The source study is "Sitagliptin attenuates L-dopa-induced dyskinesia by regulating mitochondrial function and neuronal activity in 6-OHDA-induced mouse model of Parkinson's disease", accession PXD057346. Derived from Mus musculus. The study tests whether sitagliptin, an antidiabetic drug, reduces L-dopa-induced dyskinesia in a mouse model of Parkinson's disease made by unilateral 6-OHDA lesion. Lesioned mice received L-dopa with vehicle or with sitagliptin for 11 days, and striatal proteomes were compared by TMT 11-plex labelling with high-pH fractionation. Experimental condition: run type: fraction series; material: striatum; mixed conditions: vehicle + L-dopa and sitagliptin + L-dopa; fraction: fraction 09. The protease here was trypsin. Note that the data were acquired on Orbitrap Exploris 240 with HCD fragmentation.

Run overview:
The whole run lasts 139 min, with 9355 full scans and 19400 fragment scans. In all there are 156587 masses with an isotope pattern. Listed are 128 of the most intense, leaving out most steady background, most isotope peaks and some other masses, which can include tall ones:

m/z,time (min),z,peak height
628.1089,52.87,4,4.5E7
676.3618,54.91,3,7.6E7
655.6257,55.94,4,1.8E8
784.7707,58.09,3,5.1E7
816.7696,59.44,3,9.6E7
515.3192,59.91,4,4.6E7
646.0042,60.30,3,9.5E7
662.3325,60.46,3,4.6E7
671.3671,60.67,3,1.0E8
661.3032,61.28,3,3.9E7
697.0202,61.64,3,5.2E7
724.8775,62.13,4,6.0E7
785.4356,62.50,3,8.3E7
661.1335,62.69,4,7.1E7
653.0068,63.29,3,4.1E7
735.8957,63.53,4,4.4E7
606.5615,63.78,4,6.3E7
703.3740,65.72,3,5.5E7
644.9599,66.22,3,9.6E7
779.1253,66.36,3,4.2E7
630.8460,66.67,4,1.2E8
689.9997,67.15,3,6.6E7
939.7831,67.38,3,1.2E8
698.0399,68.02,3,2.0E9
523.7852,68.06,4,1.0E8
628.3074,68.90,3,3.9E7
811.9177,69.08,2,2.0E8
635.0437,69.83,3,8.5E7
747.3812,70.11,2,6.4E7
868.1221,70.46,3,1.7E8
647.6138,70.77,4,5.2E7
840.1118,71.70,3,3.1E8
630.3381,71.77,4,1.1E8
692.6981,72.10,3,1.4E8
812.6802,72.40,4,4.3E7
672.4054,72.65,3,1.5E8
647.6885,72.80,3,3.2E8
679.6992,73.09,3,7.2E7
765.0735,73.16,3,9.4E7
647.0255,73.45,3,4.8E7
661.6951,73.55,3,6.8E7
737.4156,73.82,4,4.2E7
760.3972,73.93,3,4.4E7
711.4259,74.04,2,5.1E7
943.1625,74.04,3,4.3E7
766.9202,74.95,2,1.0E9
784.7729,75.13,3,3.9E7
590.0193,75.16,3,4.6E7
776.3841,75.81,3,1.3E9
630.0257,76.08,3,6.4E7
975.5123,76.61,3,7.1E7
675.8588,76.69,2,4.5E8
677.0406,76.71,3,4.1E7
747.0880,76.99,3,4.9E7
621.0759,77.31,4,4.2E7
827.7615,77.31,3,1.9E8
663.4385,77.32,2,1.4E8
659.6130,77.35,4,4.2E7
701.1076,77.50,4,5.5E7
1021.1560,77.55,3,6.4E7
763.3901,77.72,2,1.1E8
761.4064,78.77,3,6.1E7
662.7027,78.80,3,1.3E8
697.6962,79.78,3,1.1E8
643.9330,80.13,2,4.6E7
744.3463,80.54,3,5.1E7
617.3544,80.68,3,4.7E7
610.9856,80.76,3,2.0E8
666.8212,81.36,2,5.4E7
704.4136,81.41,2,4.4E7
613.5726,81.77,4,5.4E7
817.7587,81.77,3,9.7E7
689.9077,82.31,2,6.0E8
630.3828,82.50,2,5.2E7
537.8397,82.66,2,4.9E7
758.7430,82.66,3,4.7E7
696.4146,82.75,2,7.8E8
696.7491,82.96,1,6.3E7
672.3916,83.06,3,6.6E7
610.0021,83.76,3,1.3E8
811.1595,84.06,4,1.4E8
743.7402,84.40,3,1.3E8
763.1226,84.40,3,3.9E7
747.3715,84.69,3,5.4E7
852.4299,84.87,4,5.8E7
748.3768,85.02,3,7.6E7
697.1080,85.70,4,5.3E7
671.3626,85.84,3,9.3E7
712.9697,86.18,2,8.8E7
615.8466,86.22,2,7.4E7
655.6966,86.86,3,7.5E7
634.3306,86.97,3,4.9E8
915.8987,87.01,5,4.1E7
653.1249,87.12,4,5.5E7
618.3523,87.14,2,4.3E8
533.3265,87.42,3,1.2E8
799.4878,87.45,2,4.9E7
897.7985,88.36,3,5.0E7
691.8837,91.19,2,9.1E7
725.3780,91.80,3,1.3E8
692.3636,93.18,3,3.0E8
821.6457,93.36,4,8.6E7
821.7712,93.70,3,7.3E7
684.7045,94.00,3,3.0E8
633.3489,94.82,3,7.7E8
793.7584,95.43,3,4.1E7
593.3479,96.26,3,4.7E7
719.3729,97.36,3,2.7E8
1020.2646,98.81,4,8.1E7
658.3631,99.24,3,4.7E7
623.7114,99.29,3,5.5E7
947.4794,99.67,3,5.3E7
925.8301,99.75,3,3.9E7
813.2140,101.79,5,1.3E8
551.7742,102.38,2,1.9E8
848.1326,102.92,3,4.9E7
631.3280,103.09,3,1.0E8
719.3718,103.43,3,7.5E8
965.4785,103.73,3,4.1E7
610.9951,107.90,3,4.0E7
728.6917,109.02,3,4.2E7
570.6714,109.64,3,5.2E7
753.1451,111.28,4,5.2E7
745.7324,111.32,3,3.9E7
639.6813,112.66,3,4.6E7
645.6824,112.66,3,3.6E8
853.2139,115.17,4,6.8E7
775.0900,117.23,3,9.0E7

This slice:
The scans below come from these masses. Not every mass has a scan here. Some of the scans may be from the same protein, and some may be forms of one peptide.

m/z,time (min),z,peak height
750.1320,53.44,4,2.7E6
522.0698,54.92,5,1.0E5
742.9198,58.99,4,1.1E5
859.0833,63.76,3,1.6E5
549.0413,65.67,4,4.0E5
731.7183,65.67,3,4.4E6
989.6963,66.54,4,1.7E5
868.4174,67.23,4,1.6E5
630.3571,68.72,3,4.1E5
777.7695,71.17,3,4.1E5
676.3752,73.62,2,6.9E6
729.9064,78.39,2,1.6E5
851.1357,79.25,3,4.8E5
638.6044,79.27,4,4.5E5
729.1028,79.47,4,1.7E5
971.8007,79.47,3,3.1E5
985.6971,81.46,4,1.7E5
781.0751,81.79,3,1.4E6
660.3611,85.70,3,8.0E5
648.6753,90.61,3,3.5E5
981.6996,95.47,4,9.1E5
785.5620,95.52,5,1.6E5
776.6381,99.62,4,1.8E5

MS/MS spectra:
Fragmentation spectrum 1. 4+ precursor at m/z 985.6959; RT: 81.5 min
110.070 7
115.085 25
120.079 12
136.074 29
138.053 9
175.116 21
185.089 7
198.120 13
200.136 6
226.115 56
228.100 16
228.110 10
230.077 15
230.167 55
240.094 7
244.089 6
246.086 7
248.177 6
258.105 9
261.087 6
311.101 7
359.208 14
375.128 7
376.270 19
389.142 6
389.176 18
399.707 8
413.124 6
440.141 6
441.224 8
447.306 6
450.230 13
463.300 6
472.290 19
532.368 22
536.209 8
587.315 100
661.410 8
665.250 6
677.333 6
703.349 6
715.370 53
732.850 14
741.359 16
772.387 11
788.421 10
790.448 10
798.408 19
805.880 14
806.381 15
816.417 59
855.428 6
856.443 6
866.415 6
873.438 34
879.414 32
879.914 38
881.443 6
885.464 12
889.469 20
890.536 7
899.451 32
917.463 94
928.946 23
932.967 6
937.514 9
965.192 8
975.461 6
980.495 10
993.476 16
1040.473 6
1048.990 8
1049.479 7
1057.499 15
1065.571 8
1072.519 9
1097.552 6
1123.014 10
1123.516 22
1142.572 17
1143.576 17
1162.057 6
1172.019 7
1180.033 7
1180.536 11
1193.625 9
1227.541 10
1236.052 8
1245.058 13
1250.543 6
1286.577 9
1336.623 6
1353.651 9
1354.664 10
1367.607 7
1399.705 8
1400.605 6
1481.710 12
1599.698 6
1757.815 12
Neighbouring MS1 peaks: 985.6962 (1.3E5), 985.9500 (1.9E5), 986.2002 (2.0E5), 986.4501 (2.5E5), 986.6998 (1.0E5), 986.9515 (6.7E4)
First choice: (+229.16)-ELDQTTPQYM(+15.99)ENMEQVFEQC(+57.02)QQFEEK(+229.16)R [95%]
Source protein: Protein kinase C and casein kinase substrate in neurons protein 2 (Pacsin2, Q9WVE8)
Fragment assignments: 175.116 y1 +R | 532.368 y2 +K(+229.16) | 661.410 y3 +E | 790.448 y4 +E | 937.514 y5 +F | 1065.571 y6 +Q | 1193.625 y7 +Q | 1353.651 y8 +C(+57.02) | 677.333 y8++ | 1481.710 y9 +Q | 741.359 y9++ | 805.880 y10++ +E | 1757.815 y11 +F | 879.414 y11++ | 928.946 y12++ +V | 1057.499 y14++ +EQ | 1123.014 y15++ +M | 1180.033 y16++ +N | 359.208 b1 +(+229.16)-E | 472.290 b2 +L | 587.315 b3 +D | 715.370 b4 +Q | 816.417 b5 +T | 917.463 b6 +T | 1142.572 b8 +PQ | 1336.623 y8-NH3 | 732.850 y9-NH3++ | 1048.990 y14-NH3++ | 1236.052 y17-NH3++ | 798.408 b5-H2O | 899.451 b6-H2O | 788.421 a5 | 889.469 a6 | 198.120 int. PQ-CO | 226.115 int. PQ | 240.094 int. EQ-H2O | 244.089 int. DQ | 246.086 int. NM | 258.105 int. EQ | 261.087 int. ME | 311.101 int. YM(+15.99) | 375.128 int. ENM | 389.142 int. MEQ | 389.176 int. PQY | 440.141 int. YM(+15.99)E | 536.209 int. PQYM(+15.99) | 665.250 int. PQYM(+15.99)E | 120.079 immonium F | 136.074 immonium Y | 230.167 cleaved tag | 806.381 y10++ isotope | 879.914 y11++ isotope | 1123.516 y15++ isotope | 1143.576 b8 isotope | 1180.536 y16++ isotope | 1354.664 y8 isotope

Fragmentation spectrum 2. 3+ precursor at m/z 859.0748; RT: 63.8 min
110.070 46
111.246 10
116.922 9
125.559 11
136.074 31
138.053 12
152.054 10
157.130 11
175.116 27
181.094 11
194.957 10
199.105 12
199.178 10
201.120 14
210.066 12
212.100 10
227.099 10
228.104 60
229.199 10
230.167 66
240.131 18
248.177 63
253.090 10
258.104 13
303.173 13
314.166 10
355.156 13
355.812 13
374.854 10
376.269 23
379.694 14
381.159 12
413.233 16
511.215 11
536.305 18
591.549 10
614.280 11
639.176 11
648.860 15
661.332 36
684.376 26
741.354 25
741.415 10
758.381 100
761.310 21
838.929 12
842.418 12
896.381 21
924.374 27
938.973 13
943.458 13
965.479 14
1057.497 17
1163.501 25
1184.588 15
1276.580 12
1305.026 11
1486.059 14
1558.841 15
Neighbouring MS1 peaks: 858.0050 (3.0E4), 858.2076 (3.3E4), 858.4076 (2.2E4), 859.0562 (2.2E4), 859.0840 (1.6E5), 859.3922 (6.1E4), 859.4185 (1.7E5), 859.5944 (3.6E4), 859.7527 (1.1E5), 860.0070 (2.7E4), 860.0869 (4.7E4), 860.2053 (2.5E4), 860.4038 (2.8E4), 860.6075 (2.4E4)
First choice: DRPSSAM(+15.99)YPAAILENGQPPNFQR [99%]
Source protein: Dedicator of cytokinesis protein 3 (Dock3, Q8CIQ7)
Fragment assignments: 175.116 y1 +R | 303.173 y2 +Q | 661.332 y5 +PNF | 758.381 y6 +P | 379.694 y6++ | 943.458 y8 +GQ | 1057.497 y9 +N | 614.280 b6 | 761.310 b7 +M(+15.99) | 381.159 b7++ | 924.374 b8 +Y | 511.215 b9++ +P | 1163.501 b11 +AA | 1276.580 b12 +I | 741.354 y6-NH3 | 896.381 a8 | 240.131 int. PAA | 136.074 immonium Y

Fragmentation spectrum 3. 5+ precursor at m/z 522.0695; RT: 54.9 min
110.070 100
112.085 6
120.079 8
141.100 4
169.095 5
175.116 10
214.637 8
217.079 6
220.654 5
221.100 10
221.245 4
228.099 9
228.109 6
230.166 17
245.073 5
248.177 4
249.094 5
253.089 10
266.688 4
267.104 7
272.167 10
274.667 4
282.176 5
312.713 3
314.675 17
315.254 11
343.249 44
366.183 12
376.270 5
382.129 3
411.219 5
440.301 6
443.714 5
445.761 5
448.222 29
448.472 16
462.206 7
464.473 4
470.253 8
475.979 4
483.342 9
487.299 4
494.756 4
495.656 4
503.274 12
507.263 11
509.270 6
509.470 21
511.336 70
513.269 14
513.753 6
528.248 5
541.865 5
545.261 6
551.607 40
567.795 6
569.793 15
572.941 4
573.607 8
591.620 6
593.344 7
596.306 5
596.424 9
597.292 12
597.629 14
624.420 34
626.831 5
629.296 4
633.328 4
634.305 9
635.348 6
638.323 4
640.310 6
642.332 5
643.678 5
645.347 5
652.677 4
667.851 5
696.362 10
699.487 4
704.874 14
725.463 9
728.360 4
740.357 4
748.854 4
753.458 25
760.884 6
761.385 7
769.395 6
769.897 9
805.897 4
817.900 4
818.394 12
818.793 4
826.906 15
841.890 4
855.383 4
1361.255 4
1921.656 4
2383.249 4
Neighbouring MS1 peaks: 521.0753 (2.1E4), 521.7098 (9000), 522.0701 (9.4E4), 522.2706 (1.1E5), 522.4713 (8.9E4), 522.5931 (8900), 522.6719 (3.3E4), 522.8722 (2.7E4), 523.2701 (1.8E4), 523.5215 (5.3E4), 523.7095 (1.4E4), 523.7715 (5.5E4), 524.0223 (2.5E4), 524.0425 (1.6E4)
First choice: (+229.16)-LPALEHDEGM(+15.99)LLREEAERPR [99%]
Source protein: Dedicator of cytokinesis protein 3 (Dock3, Q8CIQ7)
Fragment assignments: 175.116 y1 +R | 272.167 y2 +P | 214.637 y3++ +R | 314.675 y5++ +AE | 443.714 y7++ +EE | 572.941 y14+++ | 343.249 b1 +(+229.16)-L | 440.301 b2 +P | 511.336 b3 +A | 624.420 b4 +L | 753.458 b5 +E | 445.761 b6++ +H | 503.274 b7++ +D | 567.795 b8++ +E | 596.306 b9++ +G | 740.357 y6-NH3 | 569.793 y9-NH3++ | 728.360 y12-NH3++ | 315.254 a1 | 483.342 a3 | 596.424 a4 | 725.463 a5 | 509.270 p-CH4SO^5 | 141.100 int. PA-CO | 169.095 int. PA | 217.079 int. DE-CO | 245.073 int. DE | 249.094 int. EH-H2O | 253.089 int. HD | 267.104 int. EH | 282.176 int. PAL | 382.129 int. EHD | 411.219 int. PALE | 110.070 immonium H | 112.085 immonium R-NH3 | 230.166 cleaved tag

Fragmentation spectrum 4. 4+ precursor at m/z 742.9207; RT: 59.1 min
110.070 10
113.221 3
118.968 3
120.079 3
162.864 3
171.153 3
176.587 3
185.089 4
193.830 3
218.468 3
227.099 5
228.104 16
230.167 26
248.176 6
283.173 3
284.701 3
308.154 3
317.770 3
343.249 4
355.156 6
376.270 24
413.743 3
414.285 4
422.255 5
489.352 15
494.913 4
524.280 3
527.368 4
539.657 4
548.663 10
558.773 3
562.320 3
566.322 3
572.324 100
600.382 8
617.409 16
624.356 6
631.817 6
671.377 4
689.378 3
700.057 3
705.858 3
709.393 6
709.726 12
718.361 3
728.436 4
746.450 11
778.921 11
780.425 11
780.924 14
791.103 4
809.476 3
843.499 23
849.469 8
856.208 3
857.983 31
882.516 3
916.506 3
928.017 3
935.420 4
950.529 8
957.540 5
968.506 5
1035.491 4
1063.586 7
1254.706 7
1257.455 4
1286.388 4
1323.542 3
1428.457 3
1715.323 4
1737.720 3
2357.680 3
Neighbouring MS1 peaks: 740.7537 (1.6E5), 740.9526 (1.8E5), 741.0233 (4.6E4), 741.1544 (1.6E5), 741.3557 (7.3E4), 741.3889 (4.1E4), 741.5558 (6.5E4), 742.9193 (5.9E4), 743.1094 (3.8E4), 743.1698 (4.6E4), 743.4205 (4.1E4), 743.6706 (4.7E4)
First choice: (+229.16)-LAISREANSK(+229.16)ADPSLNPEQLK(+229.16) [99%]
Source protein: Protein kinase C and casein kinase substrate in neurons protein 2 (Pacsin2, Q9WVE8)
Fragment assignments: 376.270 y1 +K(+229.16) | 489.352 y2 +L | 617.409 y3 +Q | 746.450 y4 +E | 843.499 y5 +P | 422.255 y5++ | 957.540 y6 +N | 1254.706 y9 +PSL | 343.249 b1 +(+229.16)-L | 414.285 b2 +A | 527.368 b3 +I | 857.983 b12++ | 572.324 b12+++ | 671.377 b15+++ +PSL | 1063.586 b16++ +N | 709.393 b16+++ | 600.382 y3-NH3 | 728.436 y4-H2O | 413.743 y5-NH3++ | 882.516 b6-NH3 | 849.469 b12-NH3++ | 185.089 int. PS | 227.099 int. PE | 355.156 int. PEQ | 230.167 cleaved tag | 709.726 b16+++ isotope

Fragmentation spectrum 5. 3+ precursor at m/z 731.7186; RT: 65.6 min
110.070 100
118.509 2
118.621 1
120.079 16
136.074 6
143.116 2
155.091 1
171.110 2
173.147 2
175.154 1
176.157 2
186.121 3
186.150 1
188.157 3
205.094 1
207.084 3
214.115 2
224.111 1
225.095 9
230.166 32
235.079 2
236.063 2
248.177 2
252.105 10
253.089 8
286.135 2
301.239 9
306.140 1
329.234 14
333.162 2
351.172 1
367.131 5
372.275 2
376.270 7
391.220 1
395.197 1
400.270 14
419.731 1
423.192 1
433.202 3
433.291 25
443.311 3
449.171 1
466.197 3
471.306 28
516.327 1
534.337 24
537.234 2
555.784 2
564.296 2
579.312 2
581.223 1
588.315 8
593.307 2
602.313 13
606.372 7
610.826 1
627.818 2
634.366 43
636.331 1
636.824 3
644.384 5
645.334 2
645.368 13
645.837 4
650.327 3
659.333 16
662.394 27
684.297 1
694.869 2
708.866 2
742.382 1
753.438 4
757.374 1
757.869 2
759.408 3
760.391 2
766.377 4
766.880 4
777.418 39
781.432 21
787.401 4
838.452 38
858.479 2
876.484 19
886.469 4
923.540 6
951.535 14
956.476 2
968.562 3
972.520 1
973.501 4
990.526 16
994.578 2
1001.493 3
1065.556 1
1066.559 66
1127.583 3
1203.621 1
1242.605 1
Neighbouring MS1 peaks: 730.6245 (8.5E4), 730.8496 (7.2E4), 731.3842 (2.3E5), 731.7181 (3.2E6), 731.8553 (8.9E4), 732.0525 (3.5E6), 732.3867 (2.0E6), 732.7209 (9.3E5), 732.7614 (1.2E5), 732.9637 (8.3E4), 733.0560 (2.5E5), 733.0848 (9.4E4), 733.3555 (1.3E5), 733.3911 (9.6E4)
First choice: (+229.16)-VAAYFGLDHNVDQTGK(+229.16) [99%]
Source protein: cAMP-regulated phosphoprotein 21 (Arpp21, Q9DCB4)
Fragment assignments: 376.270 y1 +K(+229.16) | 433.291 y2 +G | 534.337 y3 +T | 662.394 y4 +Q | 777.418 y5 +D | 876.484 y6 +V | 990.526 y7 +N | 1127.583 y8 +H | 564.296 y8++ | 1242.605 y9 +D | 329.234 b1 +(+229.16)-V | 400.270 b2 +A | 471.306 b3 +A | 634.366 b4 +Y | 781.432 b5 +F | 838.452 b6 +G | 951.535 b7 +L | 1066.559 b8 +D | 1203.621 b9 +H | 602.313 b9++ | 659.333 b10++ +N | 708.866 b11++ +V | 766.377 b12++ +D | 516.327 y3-H2O | 644.384 y4-H2O | 645.368 y4-NH3 | 759.408 y5-H2O | 760.391 y5-NH3 | 858.479 y6-H2O | 972.520 y7-H2O | 973.501 y7-NH3 | 555.784 y8-NH3++ | 593.307 b9-H2O++ | 650.327 b10-H2O++ | 757.374 b12-H2O++ | 757.869 b12-NH3++ | 301.239 a1 | 372.275 a2 | 443.311 a3 | 606.372 a4 | 753.438 a5 | 923.540 a7 | 143.116 int. GL-CO | 171.110 int. GL | 186.121 int. NV-CO | 205.094 int. FG | 214.115 int. NV | 224.111 int. HN-CO | 225.095 int. DH-CO | 252.105 int. HN | 253.089 int. DH | 286.135 int. GLD | 306.140 int. AAY | 351.172 int. HNV | 367.131 int. DHN | 423.192 int. GLDH | 433.202 int. FGLD | 466.197 int. DHNV | 110.070 immonium H | 120.079 immonium F | 136.074 immonium Y | 230.166 cleaved tag | 766.880 b12++ isotope

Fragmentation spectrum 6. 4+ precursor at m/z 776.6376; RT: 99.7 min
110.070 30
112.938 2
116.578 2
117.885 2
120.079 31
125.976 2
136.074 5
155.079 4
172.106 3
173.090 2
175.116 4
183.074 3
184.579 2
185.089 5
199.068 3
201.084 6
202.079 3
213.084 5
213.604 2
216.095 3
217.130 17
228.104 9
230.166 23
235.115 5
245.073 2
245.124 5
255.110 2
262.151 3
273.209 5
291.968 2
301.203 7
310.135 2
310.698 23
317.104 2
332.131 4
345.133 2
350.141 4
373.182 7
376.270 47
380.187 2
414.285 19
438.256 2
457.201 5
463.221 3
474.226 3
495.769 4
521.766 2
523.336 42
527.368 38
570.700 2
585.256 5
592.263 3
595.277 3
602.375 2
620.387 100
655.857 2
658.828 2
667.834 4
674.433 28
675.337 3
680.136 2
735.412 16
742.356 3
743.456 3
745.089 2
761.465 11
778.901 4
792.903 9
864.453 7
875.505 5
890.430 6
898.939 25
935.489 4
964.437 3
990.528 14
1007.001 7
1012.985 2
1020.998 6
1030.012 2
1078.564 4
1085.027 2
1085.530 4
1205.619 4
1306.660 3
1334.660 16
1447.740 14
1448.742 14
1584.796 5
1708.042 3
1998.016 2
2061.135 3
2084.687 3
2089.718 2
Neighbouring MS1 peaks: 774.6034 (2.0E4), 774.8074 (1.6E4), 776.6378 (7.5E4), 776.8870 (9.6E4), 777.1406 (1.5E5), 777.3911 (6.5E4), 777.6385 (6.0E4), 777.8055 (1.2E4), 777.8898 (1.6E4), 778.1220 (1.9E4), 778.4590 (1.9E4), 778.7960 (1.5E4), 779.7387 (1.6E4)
First choice: (+229.16)-ALLFSNN(+0.98)SQELHPDPFQAEDPFK(+229.16) [99%]
Source protein: Epidermal growth factor receptor substrate 15-like 1 (Eps15l1, Q60902)
Fragment assignments: 376.270 y1 +K(+229.16) | 523.336 y2 +F | 620.387 y3 +P | 310.698 y3++ | 735.412 y4 +D | 864.453 y5 +E | 935.489 y6 +A | 301.203 b1 +(+229.16)-A | 414.285 b2 +L | 527.368 b3 +L | 674.433 b4 +F | 761.465 b5 +S | 875.505 b6 +N | 990.528 b7 +N(+0.98) | 1205.619 b9 +SQ | 1334.660 b10 +E | 1447.740 b11 +L | 1584.796 b12 +H | 792.903 b12++ | 898.939 b14++ +PD | 1020.998 b16++ +PF | 1085.027 b17++ +Q | 602.375 y3-H2O | 743.456 b5-H2O | 890.430 b14-NH3++ | 273.209 a1 | 1306.660 a10 | 173.090 int. AE-CO | 183.074 int. AE-H2O | 185.089 int. PD-CO | 201.084 int. AE | 202.079 int. SN | 213.084 int. PD | 216.095 int. SQ | 217.130 int. PF-CO | 235.115 int. HP | 245.073 int. ED | 245.124 int. PF | 310.135 int. PDP | 317.104 int. SNN(+0.98) | 345.133 int. SQE | 350.141 int. HPD | 373.182 int. PFQ | 380.187 int. ELH | 457.201 int. PDPF | 463.221 int. LHPD | 585.256 int. PDPFQ | 110.070 immonium H | 120.079 immonium F | 230.166 cleaved tag | 1085.530 b17++ isotope | 1448.742 b11 isotope

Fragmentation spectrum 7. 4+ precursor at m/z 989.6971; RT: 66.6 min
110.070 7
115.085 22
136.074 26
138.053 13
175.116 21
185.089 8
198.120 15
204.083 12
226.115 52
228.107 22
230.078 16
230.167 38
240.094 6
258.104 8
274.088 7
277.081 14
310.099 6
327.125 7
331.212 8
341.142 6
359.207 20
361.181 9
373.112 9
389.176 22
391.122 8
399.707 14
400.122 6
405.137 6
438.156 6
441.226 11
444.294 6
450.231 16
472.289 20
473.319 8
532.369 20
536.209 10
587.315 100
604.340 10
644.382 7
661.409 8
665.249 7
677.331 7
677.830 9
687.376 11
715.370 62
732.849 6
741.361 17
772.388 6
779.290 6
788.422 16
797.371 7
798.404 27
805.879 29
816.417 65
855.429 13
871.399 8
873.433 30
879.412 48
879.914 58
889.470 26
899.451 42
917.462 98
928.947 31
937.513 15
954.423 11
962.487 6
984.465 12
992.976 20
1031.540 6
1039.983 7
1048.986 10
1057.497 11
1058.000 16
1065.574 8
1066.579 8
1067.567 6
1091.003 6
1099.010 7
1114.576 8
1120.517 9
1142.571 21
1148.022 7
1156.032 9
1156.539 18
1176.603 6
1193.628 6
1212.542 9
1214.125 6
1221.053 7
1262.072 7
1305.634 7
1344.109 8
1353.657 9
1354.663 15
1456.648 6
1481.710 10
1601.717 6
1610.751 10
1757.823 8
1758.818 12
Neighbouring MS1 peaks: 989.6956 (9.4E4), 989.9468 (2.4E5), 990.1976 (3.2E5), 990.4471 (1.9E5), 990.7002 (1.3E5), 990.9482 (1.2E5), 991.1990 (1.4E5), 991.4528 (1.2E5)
Relative to scan 1, this peptide measures about 16.00 Da heavier. The peaks in common include that scan's y8++, y9, y9++, y10++, y11, y11++, y12++ and y14++.
First choice: (+229.16)-ELDQTTPQYM(+15.99)ENM(+15.99)EQVFEQC(+57.02)QQFEEK(+229.16)R [99%]
Source protein: Protein kinase C and casein kinase substrate in neurons protein 2 (Pacsin2, Q9WVE8)
Fragment assignments: 175.116 y1 +R | 532.369 y2 +K(+229.16) | 661.409 y3 +E | 937.513 y5 +FE | 1065.574 y6 +Q | 1193.628 y7 +Q | 1353.657 y8 +C(+57.02) | 677.331 y8++ | 1481.710 y9 +Q | 741.361 y9++ | 1610.751 y10 +E | 805.879 y10++ | 1757.823 y11 +F | 879.412 y11++ | 928.947 y12++ +V | 992.976 y13++ +Q | 1057.497 y14++ +E | 359.207 b1 +(+229.16)-E | 472.289 b2 +L | 587.315 b3 +D | 715.370 b4 +Q | 816.417 b5 +T | 917.462 b6 +T | 1142.571 b8 +PQ | 1305.634 b9 +Y | 644.382 y3-NH3 | 1176.603 y7-NH3 | 732.849 y9-NH3++ | 797.371 y10-NH3++ | 984.465 y13-NH3++ | 1048.986 y14-NH3++ | 798.404 b5-H2O | 899.451 b6-H2O | 444.294 a2 | 687.376 a4 | 788.422 a5 | 889.470 a6 | 1114.576 a8 | 198.120 int. PQ-CO | 226.115 int. PQ | 240.094 int. EQ-H2O | 258.104 int. EQ | 277.081 int. M(+15.99)E | 373.112 int. M(+15.99)EN-H2O | 389.176 int. PQY | 391.122 int. M(+15.99)EN | 405.137 int. M(+15.99)EQ | 536.209 int. PQYM(+15.99) | 665.249 int. PQYM(+15.99)E | 779.290 int. PQYM(+15.99)EN | 136.074 immonium Y | 230.167 cleaved tag | 677.830 y8++ isotope | 879.914 y11++ isotope | 1058.000 y14++ isotope | 1066.579 y6 isotope | 1354.663 y8 isotope | 1758.818 y11 isotope

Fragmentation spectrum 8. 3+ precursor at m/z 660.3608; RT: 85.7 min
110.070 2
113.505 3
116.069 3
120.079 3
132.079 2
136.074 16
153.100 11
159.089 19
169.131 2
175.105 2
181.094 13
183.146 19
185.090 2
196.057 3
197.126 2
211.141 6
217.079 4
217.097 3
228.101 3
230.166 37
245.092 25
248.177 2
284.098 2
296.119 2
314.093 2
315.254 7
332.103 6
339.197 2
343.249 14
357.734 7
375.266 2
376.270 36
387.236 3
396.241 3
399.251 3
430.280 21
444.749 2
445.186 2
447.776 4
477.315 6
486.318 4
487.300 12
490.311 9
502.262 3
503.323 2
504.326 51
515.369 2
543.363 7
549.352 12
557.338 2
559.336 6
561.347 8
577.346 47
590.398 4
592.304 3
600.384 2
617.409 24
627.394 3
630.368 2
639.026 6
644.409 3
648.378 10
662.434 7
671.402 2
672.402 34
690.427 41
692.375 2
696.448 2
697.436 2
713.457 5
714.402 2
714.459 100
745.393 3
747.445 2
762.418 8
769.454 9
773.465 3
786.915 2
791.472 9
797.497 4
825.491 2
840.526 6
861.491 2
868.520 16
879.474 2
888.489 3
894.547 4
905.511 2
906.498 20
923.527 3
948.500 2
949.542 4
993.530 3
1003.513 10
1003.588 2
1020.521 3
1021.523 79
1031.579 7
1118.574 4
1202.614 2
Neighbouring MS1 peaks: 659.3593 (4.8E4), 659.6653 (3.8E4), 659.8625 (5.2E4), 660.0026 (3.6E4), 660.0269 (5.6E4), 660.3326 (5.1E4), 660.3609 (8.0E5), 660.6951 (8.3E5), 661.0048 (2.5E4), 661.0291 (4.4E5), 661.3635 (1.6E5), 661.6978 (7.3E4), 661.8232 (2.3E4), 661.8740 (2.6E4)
First choice: (+229.16)-ISFITDDPM(+15.99)PLQK(+229.16) [99%]
Source protein: Myotubularin-related protein 10 (Mtmr10, Q7TPM9)
Fragment assignments: 376.270 y1 +K(+229.16) | 504.326 y2 +Q | 617.409 y3 +L | 714.459 y4 +P | 357.734 y4++ | 861.491 y5 +M(+15.99) | 343.249 b1 +(+229.16)-I | 430.280 b2 +S | 577.346 b3 +F | 690.427 b4 +I | 791.472 b5 +T | 906.498 b6 +D | 1021.523 b7 +D | 1118.574 b8 +P | 486.318 y2-H2O | 487.300 y2-NH3 | 600.384 y3-NH3 | 696.448 y4-H2O | 697.436 y4-NH3 | 797.497 y5-CH4SO | 894.547 y6-CH4SO | 559.336 b3-H2O | 773.465 b5-H2O | 888.489 b6-H2O | 1003.513 b7-H2O | 315.254 a1 | 549.352 a3 | 662.434 a4 | 993.530 a7 | 639.026 p-CH4SO+++ | 183.146 int. PL-CO | 211.141 int. PL | 217.079 int. TD | 217.097 int. PM(+15.99)-CO | 245.092 int. PM(+15.99) | 314.093 int. TDD-H2O | 332.103 int. TDD | 339.197 int. PLQ | 445.186 int. ITDD | 120.079 immonium F | 230.166 cleaved tag

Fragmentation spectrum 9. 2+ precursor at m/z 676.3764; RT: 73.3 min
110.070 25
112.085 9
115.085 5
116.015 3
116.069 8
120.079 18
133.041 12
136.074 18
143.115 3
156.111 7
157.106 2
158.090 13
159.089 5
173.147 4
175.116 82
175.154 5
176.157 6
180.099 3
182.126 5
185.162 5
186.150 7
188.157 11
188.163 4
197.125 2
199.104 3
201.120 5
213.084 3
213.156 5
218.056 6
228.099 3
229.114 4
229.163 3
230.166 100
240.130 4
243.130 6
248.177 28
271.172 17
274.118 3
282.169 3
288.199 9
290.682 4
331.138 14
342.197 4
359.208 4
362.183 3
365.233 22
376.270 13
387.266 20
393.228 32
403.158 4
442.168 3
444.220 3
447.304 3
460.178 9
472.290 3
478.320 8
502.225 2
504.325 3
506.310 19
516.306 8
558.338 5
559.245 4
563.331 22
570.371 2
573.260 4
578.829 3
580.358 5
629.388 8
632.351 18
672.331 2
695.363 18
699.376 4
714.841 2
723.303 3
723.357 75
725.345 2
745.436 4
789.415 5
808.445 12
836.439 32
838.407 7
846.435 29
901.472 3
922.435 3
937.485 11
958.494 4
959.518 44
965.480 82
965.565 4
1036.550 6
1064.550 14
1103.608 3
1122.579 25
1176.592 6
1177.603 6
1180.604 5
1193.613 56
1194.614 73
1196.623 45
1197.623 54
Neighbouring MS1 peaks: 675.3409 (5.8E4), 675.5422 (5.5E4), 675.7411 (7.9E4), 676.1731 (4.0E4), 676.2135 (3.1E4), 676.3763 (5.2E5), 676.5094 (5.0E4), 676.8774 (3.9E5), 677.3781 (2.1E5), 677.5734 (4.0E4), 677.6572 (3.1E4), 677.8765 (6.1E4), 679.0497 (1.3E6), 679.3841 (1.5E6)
First choice: (+229.16)-YLGC(+57.02)IEVLR [99%]
Source protein: SHC-transforming protein 3 (Shc3, Q61120)
Fragment assignments: 175.116 y1 +R | 288.199 y2 +L | 387.266 y3 +V | 516.306 y4 +E | 629.388 y5 +I | 789.415 y6 +C(+57.02) | 846.435 y7 +G | 959.518 y8 +L | 393.228 b1 +(+229.16)-Y | 506.310 b2 +L | 563.331 b3 +G | 723.357 b4 +C(+57.02) | 836.439 b5 +I | 965.480 b6 +E | 1064.550 b7 +V | 157.106 y1-H2O | 158.090 y1-NH3 | 271.172 y2-NH3 | 365.233 a1 | 478.320 a2 | 695.363 a4 | 808.445 a5 | 937.485 a6 | 1036.550 a7 | 185.162 int. VL-CO | 201.120 int. EV-CO | 213.156 int. VL | 218.056 int. GC(+57.02) | 229.114 int. EV | 243.130 int. IE | 274.118 int. C(+57.02)I | 331.138 int. LGC(+57.02) | 342.197 int. IEV | 403.158 int. C(+57.02)IE | 444.220 int. LGC(+57.02)I | 460.178 int. GC(+57.02)IE | 502.225 int. C(+57.02)IEV | 112.085 immonium R-NH3 | 133.041 immonium C(cam) | 136.074 immonium Y | 230.166 cleaved tag

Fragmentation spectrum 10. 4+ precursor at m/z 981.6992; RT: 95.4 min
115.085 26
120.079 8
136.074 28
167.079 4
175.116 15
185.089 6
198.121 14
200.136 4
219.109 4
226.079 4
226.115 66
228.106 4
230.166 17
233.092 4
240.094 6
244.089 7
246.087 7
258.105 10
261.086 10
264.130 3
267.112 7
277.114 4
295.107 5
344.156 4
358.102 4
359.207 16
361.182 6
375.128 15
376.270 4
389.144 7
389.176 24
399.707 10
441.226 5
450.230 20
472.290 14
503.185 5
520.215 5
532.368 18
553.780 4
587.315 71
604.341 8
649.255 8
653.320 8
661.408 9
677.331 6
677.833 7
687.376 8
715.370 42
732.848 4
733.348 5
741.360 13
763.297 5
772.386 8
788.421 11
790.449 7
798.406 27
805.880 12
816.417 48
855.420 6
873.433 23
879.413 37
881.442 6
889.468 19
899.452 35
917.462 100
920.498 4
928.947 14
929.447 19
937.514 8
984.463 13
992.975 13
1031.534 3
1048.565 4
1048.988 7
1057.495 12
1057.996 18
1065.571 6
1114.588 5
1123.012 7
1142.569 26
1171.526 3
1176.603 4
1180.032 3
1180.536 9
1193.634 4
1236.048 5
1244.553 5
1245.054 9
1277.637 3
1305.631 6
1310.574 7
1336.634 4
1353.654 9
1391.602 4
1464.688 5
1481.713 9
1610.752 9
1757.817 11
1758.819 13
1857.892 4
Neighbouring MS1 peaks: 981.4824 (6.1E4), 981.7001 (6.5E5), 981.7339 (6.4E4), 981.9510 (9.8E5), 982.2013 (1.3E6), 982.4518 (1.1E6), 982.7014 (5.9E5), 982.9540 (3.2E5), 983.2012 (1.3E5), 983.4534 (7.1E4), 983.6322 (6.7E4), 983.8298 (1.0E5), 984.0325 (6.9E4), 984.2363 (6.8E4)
Relative to scan 1, the neutral mass is about 15.99 Da lighter. Shared peaks include scan 1's y9++, y10++, y11, y11++, y12++, y14++, y15++ and y16++.
First choice: (+229.16)-ELDQTTPQYMENMEQVFEQC(+57.02)QQFEEK(+229.16)R [99%]
Source protein: Protein kinase C and casein kinase substrate in neurons protein 2 (Pacsin2, Q9WVE8)
Fragment assignments: 175.116 y1 +R | 532.368 y2 +K(+229.16) | 661.408 y3 +E | 790.449 y4 +E | 937.514 y5 +F | 1065.571 y6 +Q | 1193.634 y7 +Q | 1353.654 y8 +C(+57.02) | 677.331 y8++ | 1481.713 y9 +Q | 741.360 y9++ | 1610.752 y10 +E | 805.880 y10++ | 1757.817 y11 +F | 879.413 y11++ | 928.947 y12++ +V | 992.975 y13++ +Q | 1057.495 y14++ +E | 1123.012 y15++ +M | 1180.032 y16++ +N | 1244.553 y17++ +E | 1391.602 y19++ +YM | 359.207 b1 +(+229.16)-E | 472.290 b2 +L | 587.315 b3 +D | 715.370 b4 +Q | 816.417 b5 +T | 917.462 b6 +T | 1142.569 b8 +PQ | 1305.631 b9 +Y | 1176.603 y7-NH3 | 1336.634 y8-NH3 | 1464.688 y9-NH3 | 732.848 y9-NH3++ | 984.463 y13-NH3++ | 1048.988 y14-NH3++ | 1171.526 y16-NH3++ | 1236.048 y17-NH3++ | 798.406 b5-H2O | 899.452 b6-H2O | 687.376 a4 | 788.421 a5 | 889.468 a6 | 1277.637 a9 | 198.121 int. PQ-CO | 226.115 int. PQ | 233.092 int. ME-CO | 240.094 int. EQ-H2O | 244.089 int. DQ | 246.087 int. NM | 258.105 int. EQ | 261.086 int. ME | 267.112 int. YM-CO | 277.114 int. FE | 295.107 int. YM | 375.128 int. MEN | 389.144 int. MEQ | 389.176 int. PQY | 503.185 int. NMEQ | 520.215 int. PQYM | 649.255 int. PQYME | 763.297 int. PQYMEN | 120.079 immonium F | 136.074 immonium Y | 230.166 cleaved tag | 677.833 y8++ isotope | 733.348 y9-NH3++ isotope | 929.447 y12++ isotope | 1057.996 y14++ isotope | 1180.536 y16++ isotope | 1245.054 y17++ isotope | 1758.819 y11 isotope

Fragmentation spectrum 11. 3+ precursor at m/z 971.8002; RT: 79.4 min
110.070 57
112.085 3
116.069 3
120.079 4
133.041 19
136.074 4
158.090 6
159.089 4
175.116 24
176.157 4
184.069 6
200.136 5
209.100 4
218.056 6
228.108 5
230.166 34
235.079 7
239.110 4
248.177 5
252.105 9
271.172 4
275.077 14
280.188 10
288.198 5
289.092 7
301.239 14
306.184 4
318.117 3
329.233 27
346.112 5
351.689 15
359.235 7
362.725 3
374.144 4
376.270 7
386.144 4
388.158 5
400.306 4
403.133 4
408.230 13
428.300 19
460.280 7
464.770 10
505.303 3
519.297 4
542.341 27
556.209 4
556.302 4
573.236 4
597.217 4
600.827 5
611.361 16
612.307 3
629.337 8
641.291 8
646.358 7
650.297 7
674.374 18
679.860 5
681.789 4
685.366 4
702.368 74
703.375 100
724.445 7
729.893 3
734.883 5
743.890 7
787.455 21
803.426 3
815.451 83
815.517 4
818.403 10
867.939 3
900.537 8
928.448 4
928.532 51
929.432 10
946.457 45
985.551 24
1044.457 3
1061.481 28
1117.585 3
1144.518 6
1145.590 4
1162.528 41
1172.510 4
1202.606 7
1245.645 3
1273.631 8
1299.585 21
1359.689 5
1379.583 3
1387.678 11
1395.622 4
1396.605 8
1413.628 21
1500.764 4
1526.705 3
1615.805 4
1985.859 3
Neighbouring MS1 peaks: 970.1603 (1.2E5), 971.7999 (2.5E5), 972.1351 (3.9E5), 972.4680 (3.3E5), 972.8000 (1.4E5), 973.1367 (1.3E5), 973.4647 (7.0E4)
First choice: (+229.16)-VVNC(+57.02)LIGC(+57.02)GANINHTDQDGWTALR [99%]
Source protein: Ankyrin repeat domain 50 (Ankrd50, F7BE84)
Fragment assignments: 175.116 y1 +R | 288.198 y2 +L | 359.235 y3 +A | 460.280 y4 +T | 646.358 y5 +W | 703.375 y6 +G | 818.403 y7 +D | 946.457 y8 +Q | 1061.481 y9 +D | 1162.528 y10 +T | 1299.585 y11 +H | 650.297 y11++ | 1413.628 y12 +N | 1526.705 y13 +I | 1985.859 y18 | 329.233 b1 +(+229.16)-V | 428.300 b2 +V | 542.341 b3 +N | 702.368 b4 +C(+57.02) | 815.451 b5 +L | 928.532 b6 +I | 985.551 b7 +G | 1145.590 b8 +C(+57.02) | 1202.606 b9 +G | 1273.631 b10 +A | 1387.678 b11 +N | 1500.764 b12 +I | 158.090 y1-NH3 | 271.172 y2-NH3 | 629.337 y5-NH3 | 685.366 y6-H2O | 928.448 y8-H2O | 929.432 y8-NH3 | 1044.457 y9-NH3 | 1144.518 y10-H2O | 641.291 y11-H2O++ | 1395.622 y12-H2O | 1396.605 y12-NH3 | 301.239 a1 | 400.306 a2 | 674.374 a4 | 787.455 a5 | 900.537 a6 | 1117.585 a8 | 1245.645 a10 | 1359.689 a11 | 218.056 int. GC(+57.02) | 239.110 int. HT | 252.105 int. NH | 275.077 int. NC(+57.02) | 289.092 int. C(+57.02)GA | 346.112 int. GC(+57.02)GA | 374.144 int. VNC(+57.02) | 388.158 int. NC(+57.02)L | 403.133 int. C(+57.02)GAN | 110.070 immonium H | 112.085 immonium R-NH3 | 133.041 immonium C(cam) | 159.089 immonium W | 230.166 cleaved tag

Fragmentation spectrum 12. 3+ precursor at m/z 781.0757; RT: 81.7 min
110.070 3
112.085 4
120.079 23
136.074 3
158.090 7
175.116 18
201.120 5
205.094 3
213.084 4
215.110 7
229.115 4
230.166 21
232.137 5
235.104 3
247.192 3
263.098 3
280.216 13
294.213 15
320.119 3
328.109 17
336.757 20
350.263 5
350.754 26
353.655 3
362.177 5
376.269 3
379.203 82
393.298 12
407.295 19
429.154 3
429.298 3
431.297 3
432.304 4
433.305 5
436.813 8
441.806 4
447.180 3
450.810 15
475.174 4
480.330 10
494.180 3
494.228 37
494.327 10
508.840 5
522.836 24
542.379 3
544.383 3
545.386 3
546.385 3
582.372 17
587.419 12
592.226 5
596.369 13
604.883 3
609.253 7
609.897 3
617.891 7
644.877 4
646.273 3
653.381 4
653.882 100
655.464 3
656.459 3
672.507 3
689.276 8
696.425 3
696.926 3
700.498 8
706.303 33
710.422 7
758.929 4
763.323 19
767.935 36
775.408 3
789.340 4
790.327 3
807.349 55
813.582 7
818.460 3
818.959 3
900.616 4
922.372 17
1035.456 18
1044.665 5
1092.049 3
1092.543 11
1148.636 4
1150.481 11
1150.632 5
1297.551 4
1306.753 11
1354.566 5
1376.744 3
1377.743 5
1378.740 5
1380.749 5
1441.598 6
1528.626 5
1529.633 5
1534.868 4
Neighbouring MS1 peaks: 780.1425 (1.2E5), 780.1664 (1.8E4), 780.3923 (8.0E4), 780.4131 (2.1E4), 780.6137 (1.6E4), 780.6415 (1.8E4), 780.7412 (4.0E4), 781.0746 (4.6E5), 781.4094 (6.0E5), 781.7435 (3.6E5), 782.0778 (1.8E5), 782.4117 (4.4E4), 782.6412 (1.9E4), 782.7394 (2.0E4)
First choice: (+229.16)-K(+229.16)LLSSGFDIDTPDDFGR [99%]
Source protein: Serine/threonine-protein phosphatase 6 regulatory ankyrin repeat subunit A (Ankrd28, Q505D1)
Fragment assignments: 175.116 y1 +R | 232.137 y2 +G | 379.203 y3 +F | 494.228 y4 +D | 609.253 y5 +D | 706.303 y6 +P | 353.655 y6++ | 807.349 y7 +T | 922.372 y8 +D | 1035.456 y9 +I | 1150.481 y10 +D | 1297.551 y11 +F | 1354.566 y12 +G | 1441.598 y13 +S | 1528.626 y14 +S | 587.419 b1 +(+229.16)-K(+229.16) | 294.213 b1++ | 700.498 b2 +L | 350.754 b2++ | 813.582 b3 +L | 407.295 b3++ | 900.616 b4 +S | 450.810 b4++ | 494.327 b5++ +S | 1044.665 b6 +G | 522.836 b6++ | 596.369 b7++ +F | 1306.753 b8 +D | 653.882 b8++ | 710.422 b9++ +I | 1534.868 b10 +D | 767.935 b10++ | 818.460 b11++ +T | 158.090 y1-NH3 | 215.110 y2-NH3 | 362.177 y3-NH3 | 592.226 y5-NH3 | 689.276 y6-NH3 | 789.340 y7-H2O | 790.327 y7-NH3 | 441.806 b4-H2O++ | 644.877 b8-H2O++ | 758.929 b10-H2O++ | 672.507 a2 | 201.120 int. LS | 205.094 int. GF | 213.084 int. PD | 229.115 int. DI | 235.104 int. FD-CO | 263.098 int. FD | 320.119 int. GFD | 328.109 int. PDD | 429.154 int. DTPD | 475.174 int. PDDF | 112.085 immonium R-NH3 | 120.079 immonium F | 230.166 cleaved tag | 818.959 b11++ isotope | 1529.633 y14 isotope

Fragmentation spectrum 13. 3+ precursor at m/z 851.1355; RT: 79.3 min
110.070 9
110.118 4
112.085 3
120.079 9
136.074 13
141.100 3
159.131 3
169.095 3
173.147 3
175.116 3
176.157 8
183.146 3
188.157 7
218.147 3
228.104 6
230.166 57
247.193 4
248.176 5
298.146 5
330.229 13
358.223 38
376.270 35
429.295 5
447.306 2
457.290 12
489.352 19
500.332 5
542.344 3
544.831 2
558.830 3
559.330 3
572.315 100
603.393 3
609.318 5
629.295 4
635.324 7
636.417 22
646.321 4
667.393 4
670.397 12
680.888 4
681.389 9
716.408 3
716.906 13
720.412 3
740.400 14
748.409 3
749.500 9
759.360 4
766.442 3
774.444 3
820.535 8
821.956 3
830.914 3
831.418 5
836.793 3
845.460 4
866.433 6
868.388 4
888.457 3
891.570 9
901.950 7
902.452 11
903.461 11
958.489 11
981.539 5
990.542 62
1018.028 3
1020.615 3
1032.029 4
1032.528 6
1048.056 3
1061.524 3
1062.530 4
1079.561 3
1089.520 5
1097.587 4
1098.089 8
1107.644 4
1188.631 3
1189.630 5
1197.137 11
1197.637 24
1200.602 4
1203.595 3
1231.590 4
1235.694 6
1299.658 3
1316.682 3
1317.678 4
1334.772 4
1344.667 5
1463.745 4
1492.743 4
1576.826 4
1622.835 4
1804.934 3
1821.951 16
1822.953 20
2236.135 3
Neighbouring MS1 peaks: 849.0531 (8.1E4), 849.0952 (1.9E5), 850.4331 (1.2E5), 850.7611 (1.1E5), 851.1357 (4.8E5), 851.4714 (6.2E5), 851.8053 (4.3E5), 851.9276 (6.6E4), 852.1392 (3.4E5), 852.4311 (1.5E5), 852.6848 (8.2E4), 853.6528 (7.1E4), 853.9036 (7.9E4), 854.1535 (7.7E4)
First choice: (+229.16)-QVDPAYTGRVGASEAALFLK(+229.16) [99%]
Source protein: Epidermal growth factor receptor substrate 15-like 1 (Eps15l1, Q60902)
Fragment assignments: 376.270 y1 +K(+229.16) | 489.352 y2 +L | 636.417 y3 +F | 749.500 y4 +L | 820.535 y5 +A | 891.570 y6 +A | 1020.615 y7 +E | 1107.644 y8 +S | 1235.694 y10 +GA | 1334.772 y11 +V | 774.444 y13++ +GR | 990.542 y17++ | 1048.056 y18++ +D | 1097.587 y19++ +V | 358.223 b1 +(+229.16)-Q | 457.290 b2 +V | 572.315 b3 +D | 740.400 b5 +PA | 903.461 b6 +Y | 1061.524 b8 +TG | 609.318 b9++ +R | 1316.682 b10 +V | 830.914 b14++ | 866.433 b15++ +A | 901.950 b16++ +A | 958.489 b17++ +L | 1032.029 b18++ +F | 981.539 y17-H2O++ | 1200.602 b9-NH3 | 1299.658 b10-NH3 | 1079.561 b19-H2O++ | 330.229 a1 | 429.295 a2 | 845.460 p-NH3+++ | 141.100 int. PA-CO | 169.095 int. PA | 646.321 int. PAYTGR | 112.085 immonium R-NH3 | 120.079 immonium F | 136.074 immonium Y | 230.166 cleaved tag | 831.418 b14++ isotope | 902.452 b16++ isotope | 1032.528 b18++ isotope | 1062.530 b8 isotope | 1098.089 y19++ isotope | 1317.678 b10 isotope

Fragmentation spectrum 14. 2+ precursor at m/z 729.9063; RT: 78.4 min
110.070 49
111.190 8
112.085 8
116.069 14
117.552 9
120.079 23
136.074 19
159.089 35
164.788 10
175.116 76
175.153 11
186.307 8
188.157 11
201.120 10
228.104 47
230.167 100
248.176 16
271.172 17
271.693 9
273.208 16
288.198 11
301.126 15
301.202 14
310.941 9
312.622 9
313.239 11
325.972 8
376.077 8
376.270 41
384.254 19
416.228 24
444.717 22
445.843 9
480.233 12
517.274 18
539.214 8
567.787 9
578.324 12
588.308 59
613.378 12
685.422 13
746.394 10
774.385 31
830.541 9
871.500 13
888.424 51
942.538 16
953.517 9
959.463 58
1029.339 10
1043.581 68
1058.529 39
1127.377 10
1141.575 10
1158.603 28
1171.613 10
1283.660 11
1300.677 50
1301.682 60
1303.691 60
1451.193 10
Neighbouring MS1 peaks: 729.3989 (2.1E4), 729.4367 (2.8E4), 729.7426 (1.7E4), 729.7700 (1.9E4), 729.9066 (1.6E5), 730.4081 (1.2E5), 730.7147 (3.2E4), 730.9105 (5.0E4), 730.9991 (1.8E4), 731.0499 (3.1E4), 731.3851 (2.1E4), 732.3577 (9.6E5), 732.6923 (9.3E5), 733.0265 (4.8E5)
First choice: (+229.16)-ADTAWNAVLLR [99%]
Source protein: UDP-glucose 4-epimerase (Gale, Q8R059)
Fragment assignments: 175.116 y1 +R | 288.198 y2 +L | 685.422 y6 | 871.500 y7 +W | 942.538 y8 +A | 1043.581 y9 +T | 1158.603 y10 +D | 301.202 b1 +(+229.16)-A | 416.228 b2 +D | 517.274 b3 +T | 588.308 b4 +A | 774.385 b5 +W | 888.424 b6 +N | 959.463 b7 +A | 1058.529 b8 +V | 1171.613 b9 +L | 271.172 y2-NH3 | 384.254 y3-NH3 | 1141.575 y10-NH3 | 273.208 a1 | 746.394 a5 | 301.126 int. WN | 112.085 immonium R-NH3 | 159.089 immonium W | 230.167 cleaved tag

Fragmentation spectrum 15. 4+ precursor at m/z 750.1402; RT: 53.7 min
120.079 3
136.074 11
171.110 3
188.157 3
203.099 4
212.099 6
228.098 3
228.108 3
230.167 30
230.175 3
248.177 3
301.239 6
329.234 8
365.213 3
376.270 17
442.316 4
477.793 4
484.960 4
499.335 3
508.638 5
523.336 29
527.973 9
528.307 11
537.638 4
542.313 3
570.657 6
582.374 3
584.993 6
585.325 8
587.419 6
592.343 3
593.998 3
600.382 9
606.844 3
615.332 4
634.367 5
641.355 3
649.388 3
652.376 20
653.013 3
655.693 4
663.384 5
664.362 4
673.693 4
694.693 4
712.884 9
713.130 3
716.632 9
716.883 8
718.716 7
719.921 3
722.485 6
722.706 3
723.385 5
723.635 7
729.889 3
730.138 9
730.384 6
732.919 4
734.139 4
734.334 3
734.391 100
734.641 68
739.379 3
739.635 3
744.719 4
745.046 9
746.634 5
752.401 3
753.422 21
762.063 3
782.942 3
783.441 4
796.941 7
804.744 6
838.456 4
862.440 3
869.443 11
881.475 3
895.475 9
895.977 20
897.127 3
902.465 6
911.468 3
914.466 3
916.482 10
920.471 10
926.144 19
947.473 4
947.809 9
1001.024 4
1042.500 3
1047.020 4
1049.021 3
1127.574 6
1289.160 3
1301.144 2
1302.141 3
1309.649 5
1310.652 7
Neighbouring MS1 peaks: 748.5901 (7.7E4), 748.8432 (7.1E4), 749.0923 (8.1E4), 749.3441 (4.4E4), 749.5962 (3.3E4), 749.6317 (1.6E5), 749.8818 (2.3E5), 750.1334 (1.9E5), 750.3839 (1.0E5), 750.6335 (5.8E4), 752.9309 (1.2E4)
First choice: (+229.16)-VLGTPTREQIREM(+15.99)NPNYTEFK(+229.16) [99%]
Source protein: Glycogen synthase kinase-3 alpha (Gsk3a, Q2NL51) (or a close relative)
Fragment assignments: 376.270 y1 +K(+229.16) | 523.336 y2 +F | 652.376 y3 +E | 753.422 y4 +T | 916.482 y5 +Y | 1127.574 y7 +PN | 329.234 b1 +(+229.16)-V | 442.316 b2 +L | 499.335 b3 +G | 600.382 b4 +T | 477.793 b7++ +PTR | 542.313 b8++ +E | 694.693 b16+++ | 634.367 y3-H2O | 582.374 b4-H2O | 796.941 b12-NH3++ | 301.239 a1 | 734.139 p-CH4SO++++ | 120.079 immonium F | 136.074 immonium Y | 230.167 cleaved tag

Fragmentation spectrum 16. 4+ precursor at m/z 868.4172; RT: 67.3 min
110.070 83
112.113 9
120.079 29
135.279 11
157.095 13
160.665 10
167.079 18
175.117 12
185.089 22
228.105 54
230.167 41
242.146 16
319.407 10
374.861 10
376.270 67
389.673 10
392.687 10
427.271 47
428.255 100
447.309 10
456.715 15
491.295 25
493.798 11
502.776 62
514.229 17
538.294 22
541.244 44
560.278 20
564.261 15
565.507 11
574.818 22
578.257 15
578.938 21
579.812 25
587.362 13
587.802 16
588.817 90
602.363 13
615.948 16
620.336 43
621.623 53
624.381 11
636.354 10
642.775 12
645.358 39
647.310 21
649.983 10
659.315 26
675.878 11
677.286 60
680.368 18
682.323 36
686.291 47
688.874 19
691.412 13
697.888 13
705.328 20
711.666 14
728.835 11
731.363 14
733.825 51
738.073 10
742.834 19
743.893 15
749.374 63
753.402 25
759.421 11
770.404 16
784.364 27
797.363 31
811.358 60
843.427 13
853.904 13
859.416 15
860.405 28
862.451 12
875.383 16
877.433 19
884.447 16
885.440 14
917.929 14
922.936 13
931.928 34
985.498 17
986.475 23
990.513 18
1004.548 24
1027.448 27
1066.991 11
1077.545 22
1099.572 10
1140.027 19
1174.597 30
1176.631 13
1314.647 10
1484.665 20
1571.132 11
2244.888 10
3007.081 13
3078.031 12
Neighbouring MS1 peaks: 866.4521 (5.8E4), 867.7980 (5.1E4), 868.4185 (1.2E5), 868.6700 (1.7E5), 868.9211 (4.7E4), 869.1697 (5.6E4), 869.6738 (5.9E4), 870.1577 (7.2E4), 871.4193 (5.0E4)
First choice: (+229.16)-SGGESHQDQESIHLQLSSFPSLQEEDK(+229.16) [99%]
Source protein: cAMP-regulated phosphoprotein 21 (Arpp21, Q9DCB4)
Fragment assignments: 376.270 y1 +K(+229.16) | 491.295 y2 +D | 620.336 y3 +E | 749.374 y4 +E | 877.433 y5 +Q | 990.513 y6 +L | 1077.545 y7 +S | 1174.597 y8 +P | 587.802 y8++ | 560.278 b4 | 647.310 b5 +S | 784.364 b6 +H | 392.687 b6++ | 456.715 b7++ +Q | 1027.448 b8 +D | 514.229 b8++ | 578.257 b9++ +Q | 642.775 b10++ +E | 686.291 b11++ +S | 1484.665 b12 +I | 742.834 b12++ | 811.358 b13++ +H | 541.244 b13+++ | 578.938 b14+++ +L | 931.928 b15++ +Q | 621.623 b15+++ | 659.315 b16+++ +L | 731.363 y4-H2O | 859.416 y5-H2O | 860.405 y5-NH3 | 985.498 y15-NH3++ | 677.286 b11-H2O++ | 733.825 b12-H2O++ | 1066.991 b18-NH3++ | 1140.027 b19-H2O++ | 157.095 int. PS-CO | 167.079 int. PS-H2O | 185.089 int. PS | 242.146 int. LQ | 110.070 immonium H | 120.079 immonium F | 230.167 cleaved tag

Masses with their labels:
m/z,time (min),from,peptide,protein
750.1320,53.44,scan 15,(+229.16)-VLGTPTREQIREM(+15.99)NPNYTEFK(+229.16),Gsk3a (or a close relative)
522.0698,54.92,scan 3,(+229.16)-LPALEHDEGM(+15.99)LLREEAERPR,Dock3
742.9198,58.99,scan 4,(+229.16)-LAISREANSK(+229.16)ADPSLNPEQLK(+229.16),Pacsin2
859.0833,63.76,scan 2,DRPSSAM(+15.99)YPAAILENGQPPNFQR,Dock3
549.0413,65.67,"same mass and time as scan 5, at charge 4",(+229.16)-VAAYFGLDHNVDQTGK(+229.16),Arpp21
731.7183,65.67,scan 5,(+229.16)-VAAYFGLDHNVDQTGK(+229.16),Arpp21
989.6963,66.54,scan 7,(+229.16)-ELDQTTPQYM(+15.99)ENM(+15.99)EQVFEQC(+57.02)QQFEEK(+229.16)R,Pacsin2
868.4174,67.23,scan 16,(+229.16)-SGGESHQDQESIHLQLSSFPSLQEEDK(+229.16),Arpp21
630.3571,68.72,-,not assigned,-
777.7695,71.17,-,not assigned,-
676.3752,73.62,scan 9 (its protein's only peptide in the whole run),(+229.16)-YLGC(+57.02)IEVLR,Shc3 (rests on one peptide)
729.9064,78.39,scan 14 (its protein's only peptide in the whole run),(+229.16)-ADTAWNAVLLR,Gale (rests on one peptide)
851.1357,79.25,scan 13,(+229.16)-QVDPAYTGRVGASEAALFLK(+229.16),Eps15l1
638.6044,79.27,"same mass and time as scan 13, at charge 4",(+229.16)-QVDPAYTGRVGASEAALFLK(+229.16),Eps15l1
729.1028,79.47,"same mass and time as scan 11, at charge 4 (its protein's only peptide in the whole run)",(+229.16)-VVNC(+57.02)LIGC(+57.02)GANINHTDQDGWTALR,Ankrd50 (rests on one peptide)
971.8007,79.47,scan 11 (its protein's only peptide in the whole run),(+229.16)-VVNC(+57.02)LIGC(+57.02)GANINHTDQDGWTALR,Ankrd50 (rests on one peptide)
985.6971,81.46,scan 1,(+229.16)-ELDQTTPQYM(+15.99)ENMEQVFEQC(+57.02)QQFEEK(+229.16)R,Pacsin2
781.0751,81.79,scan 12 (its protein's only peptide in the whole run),(+229.16)-K(+229.16)LLSSGFDIDTPDDFGR,Ankrd28 (rests on one peptide)
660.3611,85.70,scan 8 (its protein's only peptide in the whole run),(+229.16)-ISFITDDPM(+15.99)PLQK(+229.16),Mtmr10 (rests on one peptide)
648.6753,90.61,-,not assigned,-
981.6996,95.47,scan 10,(+229.16)-ELDQTTPQYMENMEQVFEQC(+57.02)QQFEEK(+229.16)R,Pacsin2
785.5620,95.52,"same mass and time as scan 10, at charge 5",(+229.16)-ELDQTTPQYMENMEQVFEQC(+57.02)QQFEEK(+229.16)R,Pacsin2
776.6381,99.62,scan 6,(+229.16)-ALLFSNN(+0.98)SQELHPDPFQAEDPFK(+229.16),Eps15l1

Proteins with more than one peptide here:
- Scans 1, 4, 7 and 10: 2 peptides of Protein kinase C and casein kinase substrate in neurons protein 2 (Pacsin2, Q9WVE8). These scans cover residues 168-188 and 214-240 of its 486 residues.
- Scans 2 and 3: 2 peptides of Dedicator of cytokinesis protein 3 (Dock3, Q8CIQ7). These scans cover residues 1785-1807 and 1979-1998 of its 2027 residues.
- Scans 5 and 16: 2 peptides of cAMP-regulated phosphoprotein 21 (Arpp21, Q9DCB4). These scans cover residues 78-104 and 201-216 of its 807 residues.
- Scans 6 and 13: 2 peptides of Epidermal growth factor receptor substrate 15-like 1 (Eps15l1, Q60902). These scans cover residues 25-44 and 603-625 of its 907 residues.